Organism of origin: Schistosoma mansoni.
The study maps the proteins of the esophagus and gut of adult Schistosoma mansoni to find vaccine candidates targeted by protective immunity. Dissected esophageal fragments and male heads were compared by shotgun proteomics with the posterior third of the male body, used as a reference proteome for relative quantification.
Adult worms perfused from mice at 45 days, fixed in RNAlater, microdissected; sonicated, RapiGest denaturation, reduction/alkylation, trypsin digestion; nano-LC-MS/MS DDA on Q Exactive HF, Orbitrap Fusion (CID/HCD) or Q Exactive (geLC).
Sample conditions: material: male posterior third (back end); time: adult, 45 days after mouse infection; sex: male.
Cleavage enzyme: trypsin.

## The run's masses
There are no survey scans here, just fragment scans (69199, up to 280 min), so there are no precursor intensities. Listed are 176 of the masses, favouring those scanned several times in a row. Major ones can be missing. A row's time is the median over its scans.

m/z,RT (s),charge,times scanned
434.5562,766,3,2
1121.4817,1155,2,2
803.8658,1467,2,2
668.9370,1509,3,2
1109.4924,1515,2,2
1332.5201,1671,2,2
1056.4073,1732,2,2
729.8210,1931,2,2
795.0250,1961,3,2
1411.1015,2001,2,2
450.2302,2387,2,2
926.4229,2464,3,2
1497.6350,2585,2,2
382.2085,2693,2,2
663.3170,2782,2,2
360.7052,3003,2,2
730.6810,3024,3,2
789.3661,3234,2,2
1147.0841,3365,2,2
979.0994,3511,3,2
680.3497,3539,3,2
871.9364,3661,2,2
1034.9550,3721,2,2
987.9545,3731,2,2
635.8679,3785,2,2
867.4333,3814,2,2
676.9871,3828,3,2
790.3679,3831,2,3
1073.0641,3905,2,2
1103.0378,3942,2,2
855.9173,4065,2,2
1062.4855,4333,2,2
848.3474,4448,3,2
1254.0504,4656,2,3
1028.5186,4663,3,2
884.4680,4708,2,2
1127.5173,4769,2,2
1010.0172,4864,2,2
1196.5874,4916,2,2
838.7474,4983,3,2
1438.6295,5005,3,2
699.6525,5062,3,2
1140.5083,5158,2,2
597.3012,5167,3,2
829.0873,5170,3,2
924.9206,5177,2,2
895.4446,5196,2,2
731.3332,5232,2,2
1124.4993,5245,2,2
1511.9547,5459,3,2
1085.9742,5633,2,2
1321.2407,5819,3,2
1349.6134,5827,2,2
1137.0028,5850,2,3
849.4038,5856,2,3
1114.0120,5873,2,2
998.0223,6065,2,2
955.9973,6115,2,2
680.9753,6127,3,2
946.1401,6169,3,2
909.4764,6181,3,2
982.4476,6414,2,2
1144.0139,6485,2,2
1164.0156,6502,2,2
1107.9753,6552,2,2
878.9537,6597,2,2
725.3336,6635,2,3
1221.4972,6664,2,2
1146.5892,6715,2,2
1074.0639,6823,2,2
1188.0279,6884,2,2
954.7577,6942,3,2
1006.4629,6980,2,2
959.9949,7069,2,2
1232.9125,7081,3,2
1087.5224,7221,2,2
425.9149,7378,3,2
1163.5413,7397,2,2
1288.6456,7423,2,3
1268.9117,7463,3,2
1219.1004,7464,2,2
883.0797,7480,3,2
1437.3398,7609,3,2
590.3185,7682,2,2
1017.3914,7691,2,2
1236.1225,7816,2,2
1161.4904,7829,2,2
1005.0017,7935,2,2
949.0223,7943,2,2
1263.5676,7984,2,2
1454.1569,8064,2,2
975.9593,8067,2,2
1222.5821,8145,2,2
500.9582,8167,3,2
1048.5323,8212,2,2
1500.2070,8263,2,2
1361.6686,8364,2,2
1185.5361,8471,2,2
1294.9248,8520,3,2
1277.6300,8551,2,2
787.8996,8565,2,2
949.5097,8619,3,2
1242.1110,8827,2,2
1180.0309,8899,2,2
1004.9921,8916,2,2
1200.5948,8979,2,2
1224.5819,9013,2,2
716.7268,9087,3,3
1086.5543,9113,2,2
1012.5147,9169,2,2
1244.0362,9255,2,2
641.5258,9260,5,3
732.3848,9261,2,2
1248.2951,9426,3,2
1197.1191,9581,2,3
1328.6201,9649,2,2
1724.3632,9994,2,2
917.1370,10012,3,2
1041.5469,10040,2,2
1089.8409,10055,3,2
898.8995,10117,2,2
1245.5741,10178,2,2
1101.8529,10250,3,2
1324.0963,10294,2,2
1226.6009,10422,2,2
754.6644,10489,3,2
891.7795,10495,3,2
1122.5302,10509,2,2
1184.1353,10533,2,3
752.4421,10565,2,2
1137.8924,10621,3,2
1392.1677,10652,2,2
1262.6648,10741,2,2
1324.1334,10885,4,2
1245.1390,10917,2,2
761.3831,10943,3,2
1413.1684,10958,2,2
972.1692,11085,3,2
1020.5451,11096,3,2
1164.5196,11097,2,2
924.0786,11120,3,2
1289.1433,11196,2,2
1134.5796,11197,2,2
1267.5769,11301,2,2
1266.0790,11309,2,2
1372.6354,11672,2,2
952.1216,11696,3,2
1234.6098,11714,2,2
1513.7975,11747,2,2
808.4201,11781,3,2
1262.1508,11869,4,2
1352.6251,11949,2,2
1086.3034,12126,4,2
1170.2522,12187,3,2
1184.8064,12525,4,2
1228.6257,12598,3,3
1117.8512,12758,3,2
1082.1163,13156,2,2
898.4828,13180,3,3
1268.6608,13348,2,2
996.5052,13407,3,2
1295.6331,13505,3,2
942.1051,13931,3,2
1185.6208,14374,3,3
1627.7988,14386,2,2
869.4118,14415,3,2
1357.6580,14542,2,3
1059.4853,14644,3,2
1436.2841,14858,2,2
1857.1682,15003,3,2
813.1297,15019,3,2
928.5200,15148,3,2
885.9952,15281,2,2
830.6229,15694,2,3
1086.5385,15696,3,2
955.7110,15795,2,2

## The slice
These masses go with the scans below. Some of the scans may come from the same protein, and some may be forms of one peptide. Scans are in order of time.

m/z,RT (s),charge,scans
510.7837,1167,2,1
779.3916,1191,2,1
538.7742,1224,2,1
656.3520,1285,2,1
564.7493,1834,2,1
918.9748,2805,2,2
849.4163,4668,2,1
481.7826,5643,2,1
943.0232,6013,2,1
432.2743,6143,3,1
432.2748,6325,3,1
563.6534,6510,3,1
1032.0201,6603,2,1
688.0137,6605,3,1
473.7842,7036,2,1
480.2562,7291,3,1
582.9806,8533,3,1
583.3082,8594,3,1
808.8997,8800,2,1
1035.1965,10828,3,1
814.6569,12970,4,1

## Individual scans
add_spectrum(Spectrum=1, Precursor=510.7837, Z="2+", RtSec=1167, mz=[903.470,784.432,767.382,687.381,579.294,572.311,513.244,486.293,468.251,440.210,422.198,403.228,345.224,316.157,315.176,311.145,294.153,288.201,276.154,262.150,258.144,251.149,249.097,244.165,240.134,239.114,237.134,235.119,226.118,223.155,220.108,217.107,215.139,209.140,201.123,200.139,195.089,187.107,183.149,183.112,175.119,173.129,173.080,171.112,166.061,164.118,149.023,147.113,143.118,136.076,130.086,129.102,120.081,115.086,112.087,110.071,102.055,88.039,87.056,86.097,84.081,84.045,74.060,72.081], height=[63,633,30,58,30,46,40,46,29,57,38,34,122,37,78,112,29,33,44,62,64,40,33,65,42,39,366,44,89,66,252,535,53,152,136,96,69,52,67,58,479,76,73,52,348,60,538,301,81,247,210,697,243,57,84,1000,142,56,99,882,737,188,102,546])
Peak assignments:
175.12	y1 +R
345.22	y3 +VA
687.38	y7
784.43	y8 +P
237.13	b2 +VH
209.14	a2
226.12	internal PGA
440.21	internal PGAVD
72.08	immonium V
88.04	immonium D
110.07	immonium H
112.09	immonium R-NH3
ID: VHPGAVDVAR (0.90)
From: DDHD domain-containing protein (A0A5K4FA65)

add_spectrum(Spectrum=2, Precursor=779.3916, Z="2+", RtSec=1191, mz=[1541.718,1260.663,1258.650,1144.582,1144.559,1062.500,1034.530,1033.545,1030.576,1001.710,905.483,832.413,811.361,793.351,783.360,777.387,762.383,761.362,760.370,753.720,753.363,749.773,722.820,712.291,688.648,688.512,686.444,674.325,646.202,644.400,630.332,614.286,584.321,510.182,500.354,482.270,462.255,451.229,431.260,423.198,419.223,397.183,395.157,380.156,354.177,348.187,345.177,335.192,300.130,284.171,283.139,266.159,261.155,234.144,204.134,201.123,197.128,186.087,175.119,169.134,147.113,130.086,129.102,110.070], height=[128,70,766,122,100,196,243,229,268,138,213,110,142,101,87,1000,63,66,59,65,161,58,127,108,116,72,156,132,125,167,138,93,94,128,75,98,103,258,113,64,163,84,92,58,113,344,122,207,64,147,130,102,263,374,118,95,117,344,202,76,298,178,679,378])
Peak assignments:
147.11	y1 +K
204.13	y2 +G
261.16	y3 +G
348.19	y4 +S
419.22	y5 +A
777.39	y8 +PNF
905.48	y9 +K
1033.55	y11 +GA
1258.65	y13 +PQ
186.09	b2 +AN
300.13	b3 +N
397.18	b4 +P
129.10	y1-H2O
130.09	y1-NH3
1144.58	y12-NH3
380.16	b4-NH3
283.14	internal PQG
354.18	internal PQGA
482.27	internal PQGAK
ID: ANNPQGAKPNFASGGK (0.99)
From: Putative alpha-actinin (G4VB07)

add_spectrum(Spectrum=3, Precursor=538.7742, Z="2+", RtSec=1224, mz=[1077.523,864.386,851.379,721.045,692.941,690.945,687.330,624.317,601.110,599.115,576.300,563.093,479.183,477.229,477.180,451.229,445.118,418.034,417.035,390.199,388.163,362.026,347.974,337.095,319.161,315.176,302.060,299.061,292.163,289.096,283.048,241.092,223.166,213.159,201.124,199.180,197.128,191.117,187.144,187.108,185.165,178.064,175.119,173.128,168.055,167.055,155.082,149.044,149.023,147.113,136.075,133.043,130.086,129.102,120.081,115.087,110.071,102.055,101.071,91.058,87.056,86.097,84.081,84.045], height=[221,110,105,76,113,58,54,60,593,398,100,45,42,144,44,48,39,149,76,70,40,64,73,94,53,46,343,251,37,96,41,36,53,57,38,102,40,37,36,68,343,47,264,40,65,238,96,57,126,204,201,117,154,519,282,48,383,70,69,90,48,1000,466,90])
Peak assignments:
147.11	y1 +K
319.16	y3 +GD
390.20	y4 +A
477.23	y5 +S
576.30	y6 +V
864.39	y8 +C(+57.02)Q
213.16	b2 +VI
129.10	y1-H2O
130.09	y1-NH3
687.33	y7-NH3
185.17	a2
388.16	internal C(+57.02)QV
84.05	immonium Q-NH3
84.08	immonium K-NH3
86.10	immonium L/I
101.07	immonium Q
133.04	immonium C(cam)
ID: VIC(+57.02)QVSAGDK (0.99)
From: Putative aldehyde dehydrogenase (G4VN20)

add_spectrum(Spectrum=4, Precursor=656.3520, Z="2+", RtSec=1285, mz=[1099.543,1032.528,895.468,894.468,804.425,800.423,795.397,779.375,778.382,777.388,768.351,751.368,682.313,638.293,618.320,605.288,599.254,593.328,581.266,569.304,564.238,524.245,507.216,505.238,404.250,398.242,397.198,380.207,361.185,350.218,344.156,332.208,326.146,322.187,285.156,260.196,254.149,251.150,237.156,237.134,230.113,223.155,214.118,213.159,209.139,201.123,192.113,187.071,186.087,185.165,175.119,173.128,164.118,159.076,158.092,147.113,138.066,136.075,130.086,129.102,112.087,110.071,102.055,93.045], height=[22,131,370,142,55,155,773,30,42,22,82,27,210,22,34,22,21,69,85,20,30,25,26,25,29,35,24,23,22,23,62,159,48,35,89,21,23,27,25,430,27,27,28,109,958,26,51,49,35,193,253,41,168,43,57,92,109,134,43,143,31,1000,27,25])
Peak assignments:
147.11	y1 +K
404.25	y4 +SAV
800.42	y8
1099.54	y11 +ANN
213.16	b2 +IV
398.24	b4 +AN
129.10	y1-H2O
130.09	y1-NH3
185.17	a2
ID: IVANNPNNASAVK (0.40) / something else (0.60)

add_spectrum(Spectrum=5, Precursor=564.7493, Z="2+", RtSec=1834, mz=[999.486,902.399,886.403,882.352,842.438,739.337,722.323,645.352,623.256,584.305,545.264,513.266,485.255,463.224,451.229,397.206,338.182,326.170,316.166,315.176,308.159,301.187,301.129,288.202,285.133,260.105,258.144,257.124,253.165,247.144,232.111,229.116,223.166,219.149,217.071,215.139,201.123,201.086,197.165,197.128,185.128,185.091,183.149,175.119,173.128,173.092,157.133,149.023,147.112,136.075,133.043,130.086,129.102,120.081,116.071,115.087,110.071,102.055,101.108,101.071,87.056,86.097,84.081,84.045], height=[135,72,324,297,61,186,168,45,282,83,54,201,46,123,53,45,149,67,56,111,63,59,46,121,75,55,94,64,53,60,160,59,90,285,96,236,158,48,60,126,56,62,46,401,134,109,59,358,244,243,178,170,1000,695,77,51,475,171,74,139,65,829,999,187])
Peak assignments:
175.12	y1 +R
463.22	y5
623.26	y6 +C(+57.02)
722.32	y7 +V
882.35	y8 +C(+57.02)
247.14	b2 +FV
219.15	a2
120.08	immonium F
133.04	immonium C(cam)
ID: FVC(+57.02)VC(+57.02)GSSGR (0.99)
From: Inactive uridine phosphorylase B (UPPB, G4VGH9) (or a close relative)

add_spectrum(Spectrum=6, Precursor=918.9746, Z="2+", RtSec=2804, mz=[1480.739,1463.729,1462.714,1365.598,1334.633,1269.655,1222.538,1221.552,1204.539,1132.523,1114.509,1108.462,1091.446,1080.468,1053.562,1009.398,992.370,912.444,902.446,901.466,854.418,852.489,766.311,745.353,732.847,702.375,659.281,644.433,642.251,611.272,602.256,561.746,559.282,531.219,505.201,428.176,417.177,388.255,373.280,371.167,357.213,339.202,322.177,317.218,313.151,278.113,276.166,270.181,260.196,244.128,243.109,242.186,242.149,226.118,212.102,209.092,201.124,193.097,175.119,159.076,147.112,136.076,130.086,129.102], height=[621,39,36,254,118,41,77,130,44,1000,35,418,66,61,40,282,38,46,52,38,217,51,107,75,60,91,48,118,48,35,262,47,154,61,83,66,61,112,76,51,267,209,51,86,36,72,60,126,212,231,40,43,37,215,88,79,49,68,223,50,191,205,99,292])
Peak assignments:
147.11	y1 +K
260.20	y2 +L
373.28	y3 +I
852.49	y7
1053.56	y9 +SN
1269.66	y11 +TD
1480.74	y13 +PN
244.13	b2 +DK
357.21	b3 +L
1365.60	b12
732.85	b13 2+ +V
129.10	y1-H2O
130.09	y1-NH3
242.19	y2-H2O
1462.71	y13-H2O
1463.73	y13-NH3
226.12	b2-H2O
339.20	b3-H2O
313.15	internal PNT
428.18	internal PNTD
ID: DKLPNTDSNHNEVILK (0.99)
From: DH domain-containing protein (A0A3Q0KQR6)

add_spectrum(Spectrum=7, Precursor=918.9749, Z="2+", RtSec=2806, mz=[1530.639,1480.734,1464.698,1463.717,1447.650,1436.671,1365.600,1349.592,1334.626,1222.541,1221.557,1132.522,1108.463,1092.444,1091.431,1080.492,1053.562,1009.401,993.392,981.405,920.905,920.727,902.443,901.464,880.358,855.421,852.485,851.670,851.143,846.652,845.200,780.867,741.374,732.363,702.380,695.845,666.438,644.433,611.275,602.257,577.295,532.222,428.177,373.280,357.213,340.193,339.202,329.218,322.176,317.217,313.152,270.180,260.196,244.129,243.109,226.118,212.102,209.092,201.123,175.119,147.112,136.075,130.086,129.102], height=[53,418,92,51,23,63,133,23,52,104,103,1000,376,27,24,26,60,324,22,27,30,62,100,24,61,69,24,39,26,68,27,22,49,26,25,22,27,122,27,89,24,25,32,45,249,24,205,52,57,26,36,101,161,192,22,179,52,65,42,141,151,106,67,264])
The same precursor as scan 6 and at about the same time. Shared peaks include that scan's b3, b12, y1, y2, y3, y7, y9 and y13.
Peak assignments:
147.11	y1 +K
260.20	y2 +L
373.28	y3 +I
852.49	y7
1053.56	y9 +SN
1480.73	y13
244.13	b2 +DK
357.21	b3 +L
1365.60	b12
129.10	y1-H2O
130.09	y1-NH3
1463.72	y13-NH3
732.36	y13-NH3 2+
226.12	b2-H2O
339.20	b3-H2O
1447.65	b13-NH3
780.87	b14-NH3 2+
329.22	a3
313.15	internal PNT
428.18	internal PNTD
ID: DKLPNTDSNHNEVILK (0.99)
From: DH domain-containing protein (A0A3Q0KQR6)

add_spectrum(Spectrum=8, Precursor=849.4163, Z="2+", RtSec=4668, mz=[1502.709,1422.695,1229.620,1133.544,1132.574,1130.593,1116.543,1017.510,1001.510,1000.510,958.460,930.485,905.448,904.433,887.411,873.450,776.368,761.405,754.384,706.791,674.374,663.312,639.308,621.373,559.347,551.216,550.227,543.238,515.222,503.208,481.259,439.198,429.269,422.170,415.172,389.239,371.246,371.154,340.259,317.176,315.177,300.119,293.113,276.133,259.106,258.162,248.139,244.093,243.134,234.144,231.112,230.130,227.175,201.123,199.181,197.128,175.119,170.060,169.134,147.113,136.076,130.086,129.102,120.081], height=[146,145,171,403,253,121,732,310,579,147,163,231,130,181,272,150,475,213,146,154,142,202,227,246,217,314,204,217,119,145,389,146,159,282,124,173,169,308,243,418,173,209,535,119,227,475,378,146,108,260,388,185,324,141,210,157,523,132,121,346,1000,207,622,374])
Peak assignments:
147.11	y1 +K
234.14	y2 +S
639.31	y5 +NYQ
776.37	y6 +H
904.43	y7 +Q
1017.51	y8 +I
1130.59	y9 +I
1422.70	y11 +YE
276.13	b2 +QF
439.20	b3 +Y
129.10	y1-H2O
130.09	y1-NH3
259.11	b2-NH3
422.17	b3-NH3
550.23	b4-H2O
551.22	b4-NH3
663.31	b5-H2O
248.14	a2
415.17	internal HNY
120.08	immonium F
136.08	immonium Y
ID: QFYEIIQHNYQSK (0.99)
From: DH domain-containing protein (A0A3Q0KQR6)

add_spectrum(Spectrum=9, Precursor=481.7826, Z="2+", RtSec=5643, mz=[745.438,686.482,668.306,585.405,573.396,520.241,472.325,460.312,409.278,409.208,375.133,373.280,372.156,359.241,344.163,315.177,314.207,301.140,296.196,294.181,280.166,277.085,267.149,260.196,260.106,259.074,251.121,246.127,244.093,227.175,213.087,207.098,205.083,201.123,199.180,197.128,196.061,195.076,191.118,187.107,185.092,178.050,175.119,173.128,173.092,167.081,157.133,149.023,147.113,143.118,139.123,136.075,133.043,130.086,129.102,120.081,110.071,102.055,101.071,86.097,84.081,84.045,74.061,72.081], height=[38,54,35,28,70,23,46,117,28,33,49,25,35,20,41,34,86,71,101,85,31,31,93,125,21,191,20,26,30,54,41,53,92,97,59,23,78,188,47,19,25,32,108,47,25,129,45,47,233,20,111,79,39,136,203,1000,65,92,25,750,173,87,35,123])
Peak assignments:
147.11	y1 +K
260.20	y2 +L
373.28	y3 +L
460.31	y4 +S
573.40	y5 +I
686.48	y6 +I
277.09	b2 +EM(+15.99)
129.10	y1-H2O
130.09	y1-NH3
213.09	b2-CH4SO
259.07	b2-H2O
372.16	b3-H2O
102.06	a1
296.20	internal IIS-H2O
314.21	internal IIS
84.05	immonium E-H2O
84.08	immonium K-NH3
86.10	immonium L/I
ID: EM(+15.99)IISLLK (0.99)
From: DH domain-containing protein (A0A3Q0KQR6)

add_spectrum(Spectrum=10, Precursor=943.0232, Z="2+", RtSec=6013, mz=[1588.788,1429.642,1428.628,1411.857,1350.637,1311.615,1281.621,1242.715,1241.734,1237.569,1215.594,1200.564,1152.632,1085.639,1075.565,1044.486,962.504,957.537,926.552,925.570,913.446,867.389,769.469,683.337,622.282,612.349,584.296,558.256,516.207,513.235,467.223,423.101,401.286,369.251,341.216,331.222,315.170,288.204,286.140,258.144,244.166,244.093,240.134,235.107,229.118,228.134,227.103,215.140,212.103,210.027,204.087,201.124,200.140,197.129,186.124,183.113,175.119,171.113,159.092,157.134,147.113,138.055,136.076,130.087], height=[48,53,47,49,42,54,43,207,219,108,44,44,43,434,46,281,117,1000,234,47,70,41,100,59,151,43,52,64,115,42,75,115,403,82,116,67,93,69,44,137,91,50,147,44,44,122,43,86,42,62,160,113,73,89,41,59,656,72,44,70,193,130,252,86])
Peak assignments:
175.12	y1 +R
957.54	y9
1085.64	y10 +K
1241.73	y12 +GV
171.11	b2 +LG
513.24	b6-H2O
683.34	b8-H2O
244.17	a3
228.13	internal GLG
286.14	internal DGL
ID: LGTSDGLGVKPGTIVLSDR (0.90)
From: Inactive uridine phosphorylase B (UPPB, G4VGH9)

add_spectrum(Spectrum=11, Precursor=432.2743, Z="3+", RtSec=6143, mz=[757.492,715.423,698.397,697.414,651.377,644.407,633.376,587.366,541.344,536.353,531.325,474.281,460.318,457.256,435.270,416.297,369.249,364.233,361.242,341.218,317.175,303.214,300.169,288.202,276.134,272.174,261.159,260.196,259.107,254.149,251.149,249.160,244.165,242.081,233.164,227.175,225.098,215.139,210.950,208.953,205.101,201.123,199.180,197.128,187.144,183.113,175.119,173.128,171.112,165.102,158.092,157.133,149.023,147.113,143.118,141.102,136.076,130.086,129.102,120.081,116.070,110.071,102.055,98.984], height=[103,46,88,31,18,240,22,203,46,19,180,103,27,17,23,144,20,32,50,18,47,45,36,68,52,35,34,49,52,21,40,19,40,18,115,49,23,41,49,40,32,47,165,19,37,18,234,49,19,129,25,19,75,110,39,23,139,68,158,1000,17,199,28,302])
Peak assignments:
147.11	y1 +K
260.20	y2 +L
361.24	y3 +T
460.32	y4 +V
227.18	b2 +LL
364.23	b3 +H
651.38	b6 +SIS
129.10	y1-H2O
130.09	y1-NH3
633.38	b6-H2O
199.18	a2
110.07	immonium H
ID: LLHSISLAVTLK (0.99)
From: DH domain-containing protein (A0A3Q0KQR6)

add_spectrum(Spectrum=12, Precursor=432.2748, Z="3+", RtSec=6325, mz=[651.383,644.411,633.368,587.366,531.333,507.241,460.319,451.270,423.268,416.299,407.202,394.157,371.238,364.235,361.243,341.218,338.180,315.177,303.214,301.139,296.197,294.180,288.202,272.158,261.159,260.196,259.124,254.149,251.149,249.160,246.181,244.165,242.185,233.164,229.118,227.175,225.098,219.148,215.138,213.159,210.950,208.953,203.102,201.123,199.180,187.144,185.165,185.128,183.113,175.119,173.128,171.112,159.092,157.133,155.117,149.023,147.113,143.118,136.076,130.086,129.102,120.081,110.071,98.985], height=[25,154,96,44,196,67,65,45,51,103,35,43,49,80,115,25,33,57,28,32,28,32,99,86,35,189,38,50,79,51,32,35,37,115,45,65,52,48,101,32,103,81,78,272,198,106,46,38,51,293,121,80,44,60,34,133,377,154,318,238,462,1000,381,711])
The same precursor as scan 11, but 3 min later. Shared peaks include that scan's b2, b3, b6, y1, y2, y3 and y4.
Peak assignments:
147.11	y1 +K
260.20	y2 +L
361.24	y3 +T
460.32	y4 +V
227.18	b2 +LL
364.24	b3 +H
451.27	b4 +S
651.38	b6 +IS
129.10	y1-H2O
130.09	y1-NH3
242.19	y2-H2O
633.37	b6-H2O
199.18	a2
338.18	internal LHS
110.07	immonium H
ID: LLHSISLAVTLK (0.99)
From: DH domain-containing protein (A0A3Q0KQR6)

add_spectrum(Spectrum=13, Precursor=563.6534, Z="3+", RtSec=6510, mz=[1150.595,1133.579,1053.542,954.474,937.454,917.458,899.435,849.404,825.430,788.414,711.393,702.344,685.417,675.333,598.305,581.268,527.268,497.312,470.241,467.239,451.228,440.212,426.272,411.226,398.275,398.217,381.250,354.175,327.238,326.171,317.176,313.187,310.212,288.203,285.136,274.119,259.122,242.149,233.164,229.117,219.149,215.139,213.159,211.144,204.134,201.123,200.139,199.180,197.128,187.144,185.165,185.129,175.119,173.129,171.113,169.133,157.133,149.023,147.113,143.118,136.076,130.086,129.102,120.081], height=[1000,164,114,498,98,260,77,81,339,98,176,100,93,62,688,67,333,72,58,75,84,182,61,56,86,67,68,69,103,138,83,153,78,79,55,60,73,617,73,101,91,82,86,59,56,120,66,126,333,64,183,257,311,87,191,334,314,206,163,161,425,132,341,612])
Peak assignments:
175.12	y1 +R
527.27	y5
598.31	y6 +A
711.39	y7 +I
825.43	y8 +N
954.47	y9 +E
1053.54	y10 +V
1150.60	y11 +P
185.13	b2 +LA
242.15	b3 +G
426.27	b5 +LA
937.45	y9-NH3
1133.58	y11-NH3
157.13	a2
398.28	a5
143.12	internal GL-CO
169.13	internal PV-CO
171.11	internal GL
197.13	internal PV
201.12	internal VE-CO
211.14	internal LP
229.12	internal VE
310.21	internal LPV
313.19	internal AGLA
326.17	internal PVE
381.25	internal ALPV
440.21	internal PVEN
ID: LAGLALPVENIAGSHAR (0.99)
From: Inactive uridine phosphorylase B (UPPB, G4VGH9) (or a close relative)

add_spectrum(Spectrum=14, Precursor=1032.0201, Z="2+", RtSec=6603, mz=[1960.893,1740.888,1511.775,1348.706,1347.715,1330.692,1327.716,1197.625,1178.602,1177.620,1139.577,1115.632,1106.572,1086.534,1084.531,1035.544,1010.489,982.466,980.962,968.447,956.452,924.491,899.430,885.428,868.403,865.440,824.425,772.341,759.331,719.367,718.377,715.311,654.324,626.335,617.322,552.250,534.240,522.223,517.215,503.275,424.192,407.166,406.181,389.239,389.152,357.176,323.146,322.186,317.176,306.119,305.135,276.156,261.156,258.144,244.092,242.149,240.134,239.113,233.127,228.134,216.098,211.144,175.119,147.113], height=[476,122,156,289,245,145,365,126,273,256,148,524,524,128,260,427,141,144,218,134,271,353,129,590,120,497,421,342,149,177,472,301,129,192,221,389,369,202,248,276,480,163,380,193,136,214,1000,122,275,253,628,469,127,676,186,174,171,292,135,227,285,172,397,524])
Peak assignments:
147.11	y1 +K
276.16	y2 +E
389.24	y3 +L
503.28	y4 +N
617.32	y5 +N
718.38	y6 +T
865.44	y7 +F
1035.54	y9 +GI
1106.57	y10 +A
1177.62	y11 +A
1347.72	y13 +GL
323.15	b3 +ANH
424.19	b4 +T
552.25	b5 +Q
715.31	b6 +Y
772.34	b7 +G
885.43	b8 +L
956.45	b9 +A
1084.53	b11 +AG
258.14	y2-H2O
1330.69	y13-NH3
305.14	b3-H2O
306.12	b3-NH3
406.18	b4-H2O
407.17	b4-NH3
534.24	b5-H2O
868.40	b8-NH3
1010.49	b10-NH3
216.10	internal TN
228.13	internal NL
239.11	internal HT
242.15	internal GLA
357.18	internal NLE
ID: ANHTQYGLAAGIFTNNLEK via the M+1 peak (0.99)
From: Putative aldehyde dehydrogenase (G4VN20)

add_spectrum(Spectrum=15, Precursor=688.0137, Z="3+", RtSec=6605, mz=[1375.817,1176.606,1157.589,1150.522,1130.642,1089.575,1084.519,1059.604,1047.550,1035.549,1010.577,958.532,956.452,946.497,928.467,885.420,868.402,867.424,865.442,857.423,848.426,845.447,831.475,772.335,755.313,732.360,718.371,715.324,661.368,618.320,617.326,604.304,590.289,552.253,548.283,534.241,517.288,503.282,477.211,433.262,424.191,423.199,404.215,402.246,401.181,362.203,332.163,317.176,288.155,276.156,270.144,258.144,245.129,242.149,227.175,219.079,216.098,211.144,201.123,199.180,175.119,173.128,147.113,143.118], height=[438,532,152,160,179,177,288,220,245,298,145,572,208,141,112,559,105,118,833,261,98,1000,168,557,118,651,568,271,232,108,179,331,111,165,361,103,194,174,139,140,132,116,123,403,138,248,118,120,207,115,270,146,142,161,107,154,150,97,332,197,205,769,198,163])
Peak assignments:
147.11	y1 +K
276.16	y2 +E
503.28	y4 +NL
617.33	y5 +N
718.37	y6 +T
865.44	y7 +F
1035.55	y9 +GI
424.19	b4
552.25	b5 +Q
715.32	b6 +Y
772.34	b7 +G
885.42	b8 +L
956.45	b9 +A
1084.52	b11 +AG
258.14	y2-H2O
534.24	b5-H2O
755.31	b7-NH3
868.40	b8-NH3
857.42	a8
928.47	a9
242.15	internal GLA
477.21	internal FTNN
ID: ANHTQYGLAAGIFTNNLEK (0.99)
From: Putative aldehyde dehydrogenase (G4VN20)
Looks chimeric with: SLSMLLQSDVGAR [z=2] - y1 175.12, b2 201.12, b3 288.16, y4 402.25, y6 604.30, y7 732.36, y8 845.45, y9 958.53, y10 1089.58, y11 1176.61

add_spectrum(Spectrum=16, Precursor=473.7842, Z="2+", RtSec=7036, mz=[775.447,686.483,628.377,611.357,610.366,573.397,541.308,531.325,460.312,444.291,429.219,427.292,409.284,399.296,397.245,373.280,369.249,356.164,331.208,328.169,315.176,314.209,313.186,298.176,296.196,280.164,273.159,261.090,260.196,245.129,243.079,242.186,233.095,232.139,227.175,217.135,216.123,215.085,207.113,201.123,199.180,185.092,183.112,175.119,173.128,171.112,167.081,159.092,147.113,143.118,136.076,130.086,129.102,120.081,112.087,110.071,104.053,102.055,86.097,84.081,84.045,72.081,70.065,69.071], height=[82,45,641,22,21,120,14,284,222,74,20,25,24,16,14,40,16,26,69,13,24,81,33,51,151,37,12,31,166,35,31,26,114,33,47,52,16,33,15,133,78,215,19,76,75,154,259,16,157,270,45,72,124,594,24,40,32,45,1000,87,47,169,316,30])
Compared with scan 9, this peptide measures about 16.00 Da lighter. The peaks in common include that scan's y1, y2, y3, y4, y5 and y6. Shifted by that mass: scan 9's b2 to 261.09.
Peak assignments:
147.11	y1 +K
260.20	y2 +L
373.28	y3 +L
460.31	y4 +S
573.40	y5 +I
686.48	y6 +I
261.09	b2 +EM
129.10	y1-H2O
130.09	y1-NH3
242.19	y2-H2O
243.08	b2-H2O
356.16	b3-H2O
102.06	a1
233.10	a2
296.20	internal IIS-H2O
314.21	internal IIS
427.29	internal IISL
84.05	immonium E-H2O
84.08	immonium K-NH3
86.10	immonium L/I
104.05	immonium M
ID: EMIISLLK (0.99)
From: DH domain-containing protein (A0A3Q0KQR6)

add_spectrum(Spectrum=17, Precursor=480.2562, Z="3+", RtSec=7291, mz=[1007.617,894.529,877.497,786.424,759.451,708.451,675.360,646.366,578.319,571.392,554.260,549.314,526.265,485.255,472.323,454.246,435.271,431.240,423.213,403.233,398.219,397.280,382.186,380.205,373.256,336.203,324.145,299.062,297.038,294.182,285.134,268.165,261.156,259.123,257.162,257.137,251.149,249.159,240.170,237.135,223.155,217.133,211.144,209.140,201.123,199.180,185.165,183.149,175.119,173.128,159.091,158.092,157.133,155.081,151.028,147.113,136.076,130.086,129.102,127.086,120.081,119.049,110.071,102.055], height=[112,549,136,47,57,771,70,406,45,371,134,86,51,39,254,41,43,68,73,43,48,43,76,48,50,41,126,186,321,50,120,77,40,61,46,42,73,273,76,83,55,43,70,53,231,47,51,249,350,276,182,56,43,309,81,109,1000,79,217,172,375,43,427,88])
Peak assignments:
147.11	y1 +K
294.18	y2 +F
431.24	y3 +H
675.36	y5 +PF
554.26	b4
129.10	y1-H2O
130.09	y1-NH3
526.27	a4
382.19	internal PFH
110.07	immonium H
120.08	immonium F
136.08	immonium Y
ID: KYDFPLPFHFK (0.99)
From: Trafficking protein particle complex subunit (G4M0U2)
Looks chimeric with: IYGPIWHVVVVR [z=3] - y1 175.12, y3 373.26, y4 472.32, y5 571.39, y6 708.45, y7 894.53, y8 1007.62

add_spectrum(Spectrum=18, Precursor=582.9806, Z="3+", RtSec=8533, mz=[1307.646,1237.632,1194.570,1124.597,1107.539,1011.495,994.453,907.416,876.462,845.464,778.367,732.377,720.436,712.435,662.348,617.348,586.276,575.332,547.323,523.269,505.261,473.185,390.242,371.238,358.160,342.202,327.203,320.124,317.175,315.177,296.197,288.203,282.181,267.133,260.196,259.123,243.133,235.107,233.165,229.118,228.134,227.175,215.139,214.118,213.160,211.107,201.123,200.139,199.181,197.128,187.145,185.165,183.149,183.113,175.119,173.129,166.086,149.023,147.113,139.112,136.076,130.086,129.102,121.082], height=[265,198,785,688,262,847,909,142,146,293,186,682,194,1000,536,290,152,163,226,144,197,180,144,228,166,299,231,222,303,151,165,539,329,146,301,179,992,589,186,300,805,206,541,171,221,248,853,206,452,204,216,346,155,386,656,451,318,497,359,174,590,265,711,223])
Peak assignments:
147.11	y1 +K
390.24	y3 +KD
505.26	y4 +D
778.37	y6 +C(+57.02)L
907.42	y7 +E
994.45	y8 +S
1107.54	y9 +L
1194.57	y10 +S
1307.65	y11 +L
228.13	b2 +LN
327.20	b3 +V
129.10	y1-H2O
130.09	y1-NH3
211.11	b2-NH3
200.14	a2
ID: LNVLLSLSEC(+57.02)LDKDK (0.99)
From: DH domain-containing protein (A0A3Q0KQR6)

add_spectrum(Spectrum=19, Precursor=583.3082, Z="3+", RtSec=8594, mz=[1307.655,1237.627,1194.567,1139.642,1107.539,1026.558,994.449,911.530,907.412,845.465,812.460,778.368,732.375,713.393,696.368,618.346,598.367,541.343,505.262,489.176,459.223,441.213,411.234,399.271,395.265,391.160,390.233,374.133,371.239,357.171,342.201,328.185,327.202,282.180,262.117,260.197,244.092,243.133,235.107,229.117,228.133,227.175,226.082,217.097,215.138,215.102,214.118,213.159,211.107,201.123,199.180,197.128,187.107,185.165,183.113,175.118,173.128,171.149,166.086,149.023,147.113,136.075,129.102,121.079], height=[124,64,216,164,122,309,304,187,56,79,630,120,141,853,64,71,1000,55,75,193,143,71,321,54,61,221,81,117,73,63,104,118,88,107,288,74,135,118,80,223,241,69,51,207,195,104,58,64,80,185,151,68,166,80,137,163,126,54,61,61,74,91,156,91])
Against scan 18, this peptide measures about 0.98 Da heavier. The peaks in common include that scan's y3, y4, y6, y7, y8, y9, y10 and y11. Moved by the same mass: that scan's b2 to 229.12, b3 to 328.19.
Peak assignments:
147.11	y1 +K
390.23	y3 +KD
505.26	y4 +D
618.35	y5 +L
778.37	y6 +C(+57.02)
907.41	y7 +E
994.45	y8 +S
1107.54	y9 +L
1194.57	y10 +S
1307.66	y11 +L
229.12	b2 +LN(+0.98)
328.19	b3 +V
129.10	y1-H2O
187.11	y3-NH3 2+
211.11	b2-H2O
201.12	a2
ID: LN(+0.98)VLLSLSEC(+57.02)LDKDK (0.70) / LNVLLSLSEC(+57.02)LDKDK via the M+1 peak (0.15) / something else (0.15)
The 1 Da shift has two readings: isotope or deamidation.
From: DH domain-containing protein (A0A3Q0KQR6)

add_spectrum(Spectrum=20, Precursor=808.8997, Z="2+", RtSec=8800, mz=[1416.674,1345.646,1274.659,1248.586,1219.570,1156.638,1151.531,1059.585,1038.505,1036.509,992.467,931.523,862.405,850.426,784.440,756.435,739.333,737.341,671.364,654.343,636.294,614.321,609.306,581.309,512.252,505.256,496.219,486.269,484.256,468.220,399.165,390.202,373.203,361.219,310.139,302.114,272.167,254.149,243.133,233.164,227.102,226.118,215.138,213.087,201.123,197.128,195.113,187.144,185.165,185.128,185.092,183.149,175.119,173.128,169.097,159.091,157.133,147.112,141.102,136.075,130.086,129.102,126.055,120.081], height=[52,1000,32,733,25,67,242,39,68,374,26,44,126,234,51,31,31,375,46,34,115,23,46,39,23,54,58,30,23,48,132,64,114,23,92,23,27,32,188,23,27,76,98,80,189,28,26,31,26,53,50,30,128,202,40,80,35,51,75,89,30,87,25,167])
Peak assignments:
175.12	y1 +R
505.26	y4 +C(+57.02)VA
636.29	y5 +M
737.34	y6 +T
850.43	y7 +I
1036.51	y8 +W
1151.53	y9 +D
1248.59	y10 +P
1345.65	y11 +P
1416.67	y12 +A
201.12	b2 +SI
254.15	b3-H2O
173.13	a2
141.10	internal AP-CO
157.13	internal IA-CO
169.10	internal AP
185.09	internal PD-CO
185.13	internal IA
187.14	internal IT-CO
195.11	internal PP
197.13	internal IT-H2O
213.09	internal PD
215.14	internal IT
302.11	internal DW
310.14	internal PPD
399.17	internal PDW
496.22	internal PPDW
512.25	internal PDWI
609.31	internal PPDWI
159.09	immonium W
ID: SIAPPDWITMC(+57.02)VAR (0.99)
From: DH domain-containing protein (A0A3Q0KQR6)
Looks chimeric with: LEFAPQFIQGLPEK [z=2] - y1 147.11, b2 243.13, b3 390.20, y8 931.52, y9 1059.59, y10 1156.64

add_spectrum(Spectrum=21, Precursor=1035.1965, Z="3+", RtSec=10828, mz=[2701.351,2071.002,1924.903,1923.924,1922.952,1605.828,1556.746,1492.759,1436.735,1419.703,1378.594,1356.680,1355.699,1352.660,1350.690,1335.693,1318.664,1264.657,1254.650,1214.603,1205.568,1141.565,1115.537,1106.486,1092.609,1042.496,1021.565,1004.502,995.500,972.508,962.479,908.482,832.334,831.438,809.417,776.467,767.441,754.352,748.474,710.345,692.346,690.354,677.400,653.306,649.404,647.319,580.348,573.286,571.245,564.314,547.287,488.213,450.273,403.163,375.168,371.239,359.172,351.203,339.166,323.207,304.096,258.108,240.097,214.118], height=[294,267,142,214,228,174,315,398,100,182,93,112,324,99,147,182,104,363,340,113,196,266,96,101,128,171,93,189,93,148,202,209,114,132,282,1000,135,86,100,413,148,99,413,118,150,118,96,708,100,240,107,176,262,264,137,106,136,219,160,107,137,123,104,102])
Peak assignments:
573.29	y5
710.35	y6 +H
809.42	y7 +V
908.48	y8 +V
1021.57	y9 +L
1092.61	y10 +A
1264.66	y12 +GD
1335.69	y13 +A
1436.74	y14 +T
1923.92	y19
962.48	y19 2+
258.11	b3 +EAG
692.35	y6-H2O
1318.66	y13-NH3
1419.70	y14-NH3
240.10	b3-H2O
351.20	internal PPGV
359.17	internal PGFG
450.27	internal PPGVV
488.21	internal PGFGE
564.31	internal PPGVVN
580.35	internal PGVVNI
ID: EAGFPPGVVNIVPGFGETAGDALVVHPDVDK (0.90)
From: Putative aldehyde dehydrogenase (G4VN20)

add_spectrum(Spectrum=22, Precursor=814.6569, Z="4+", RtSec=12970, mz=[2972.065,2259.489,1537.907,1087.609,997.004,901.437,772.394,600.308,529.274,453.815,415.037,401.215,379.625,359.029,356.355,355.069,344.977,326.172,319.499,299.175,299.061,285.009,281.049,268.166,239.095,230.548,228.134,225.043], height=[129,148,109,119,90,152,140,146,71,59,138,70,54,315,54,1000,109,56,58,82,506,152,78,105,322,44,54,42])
Peak assignments: none made
ID: not identified

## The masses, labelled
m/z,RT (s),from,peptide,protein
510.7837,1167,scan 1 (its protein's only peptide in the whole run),VHPGAVDVAR,DDHD domain-containing protein (A0A5K4FA65) (rests on one peptide)
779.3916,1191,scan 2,ANNPQGAKPNFASGGK,Putative alpha-actinin (G4VB07)
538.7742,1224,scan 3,VIC(+57.02)QVSAGDK,Putative aldehyde dehydrogenase (G4VN20)
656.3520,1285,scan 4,IVANNPNNASAVK (only a guess),-
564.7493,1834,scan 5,FVC(+57.02)VC(+57.02)GSSGR,UPPB (or a close relative)
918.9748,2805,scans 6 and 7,DKLPNTDSNHNEVILK,DH domain-containing protein (A0A3Q0KQR6)
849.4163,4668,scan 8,QFYEIIQHNYQSK,DH domain-containing protein (A0A3Q0KQR6)
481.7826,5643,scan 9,EM(+15.99)IISLLK,DH domain-containing protein (A0A3Q0KQR6)
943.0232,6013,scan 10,LGTSDGLGVKPGTIVLSDR,UPPB
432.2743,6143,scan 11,LLHSISLAVTLK,DH domain-containing protein (A0A3Q0KQR6)
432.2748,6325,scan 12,LLHSISLAVTLK,DH domain-containing protein (A0A3Q0KQR6)
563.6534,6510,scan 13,LAGLALPVENIAGSHAR,UPPB (or a close relative)
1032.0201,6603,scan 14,ANHTQYGLAAGIFTNNLEK via the M+1 peak,Putative aldehyde dehydrogenase (G4VN20)
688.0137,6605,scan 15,ANHTQYGLAAGIFTNNLEK,Putative aldehyde dehydrogenase (G4VN20)
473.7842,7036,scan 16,EMIISLLK,DH domain-containing protein (A0A3Q0KQR6)
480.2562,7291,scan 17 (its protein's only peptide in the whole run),KYDFPLPFHFK,Trafficking protein particle complex subunit (G4M0U2) (rests on one peptide)
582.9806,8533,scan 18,LNVLLSLSEC(+57.02)LDKDK,DH domain-containing protein (A0A3Q0KQR6)
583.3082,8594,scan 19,LN(+0.98)VLLSLSEC(+57.02)LDKDK (uncertain),DH domain-containing protein (A0A3Q0KQR6)
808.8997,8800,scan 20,SIAPPDWITMC(+57.02)VAR,DH domain-containing protein (A0A3Q0KQR6)
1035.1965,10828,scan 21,EAGFPPGVVNIVPGFGETAGDALVVHPDVDK,Putative aldehyde dehydrogenase (G4VN20)
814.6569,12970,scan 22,unknown,-

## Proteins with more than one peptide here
- Scans 3, 14, 15 and 21: 3 peptides of Putative aldehyde dehydrogenase (G4VN20). These scans cover residues 66-75, 229-259 and 439-457 of its 519 residues.
- Scans 5, 10 and 13: 3 peptides of Inactive uridine phosphorylase B (UPPB, G4VGH9). These scans cover residues 41-50, 61-77 and 122-140 of its 296 residues. 2 of the peptides could also come from a close relative.
- Scans 6, 7, 8, 9, 11, 12, 16, 18, 19 and 20: 6 peptides of DH domain-containing protein (A0A3Q0KQR6). These scans cover residues 1054-1065, 1109-1123, 1153-1168 and 1196-1230 of its 1239 residues.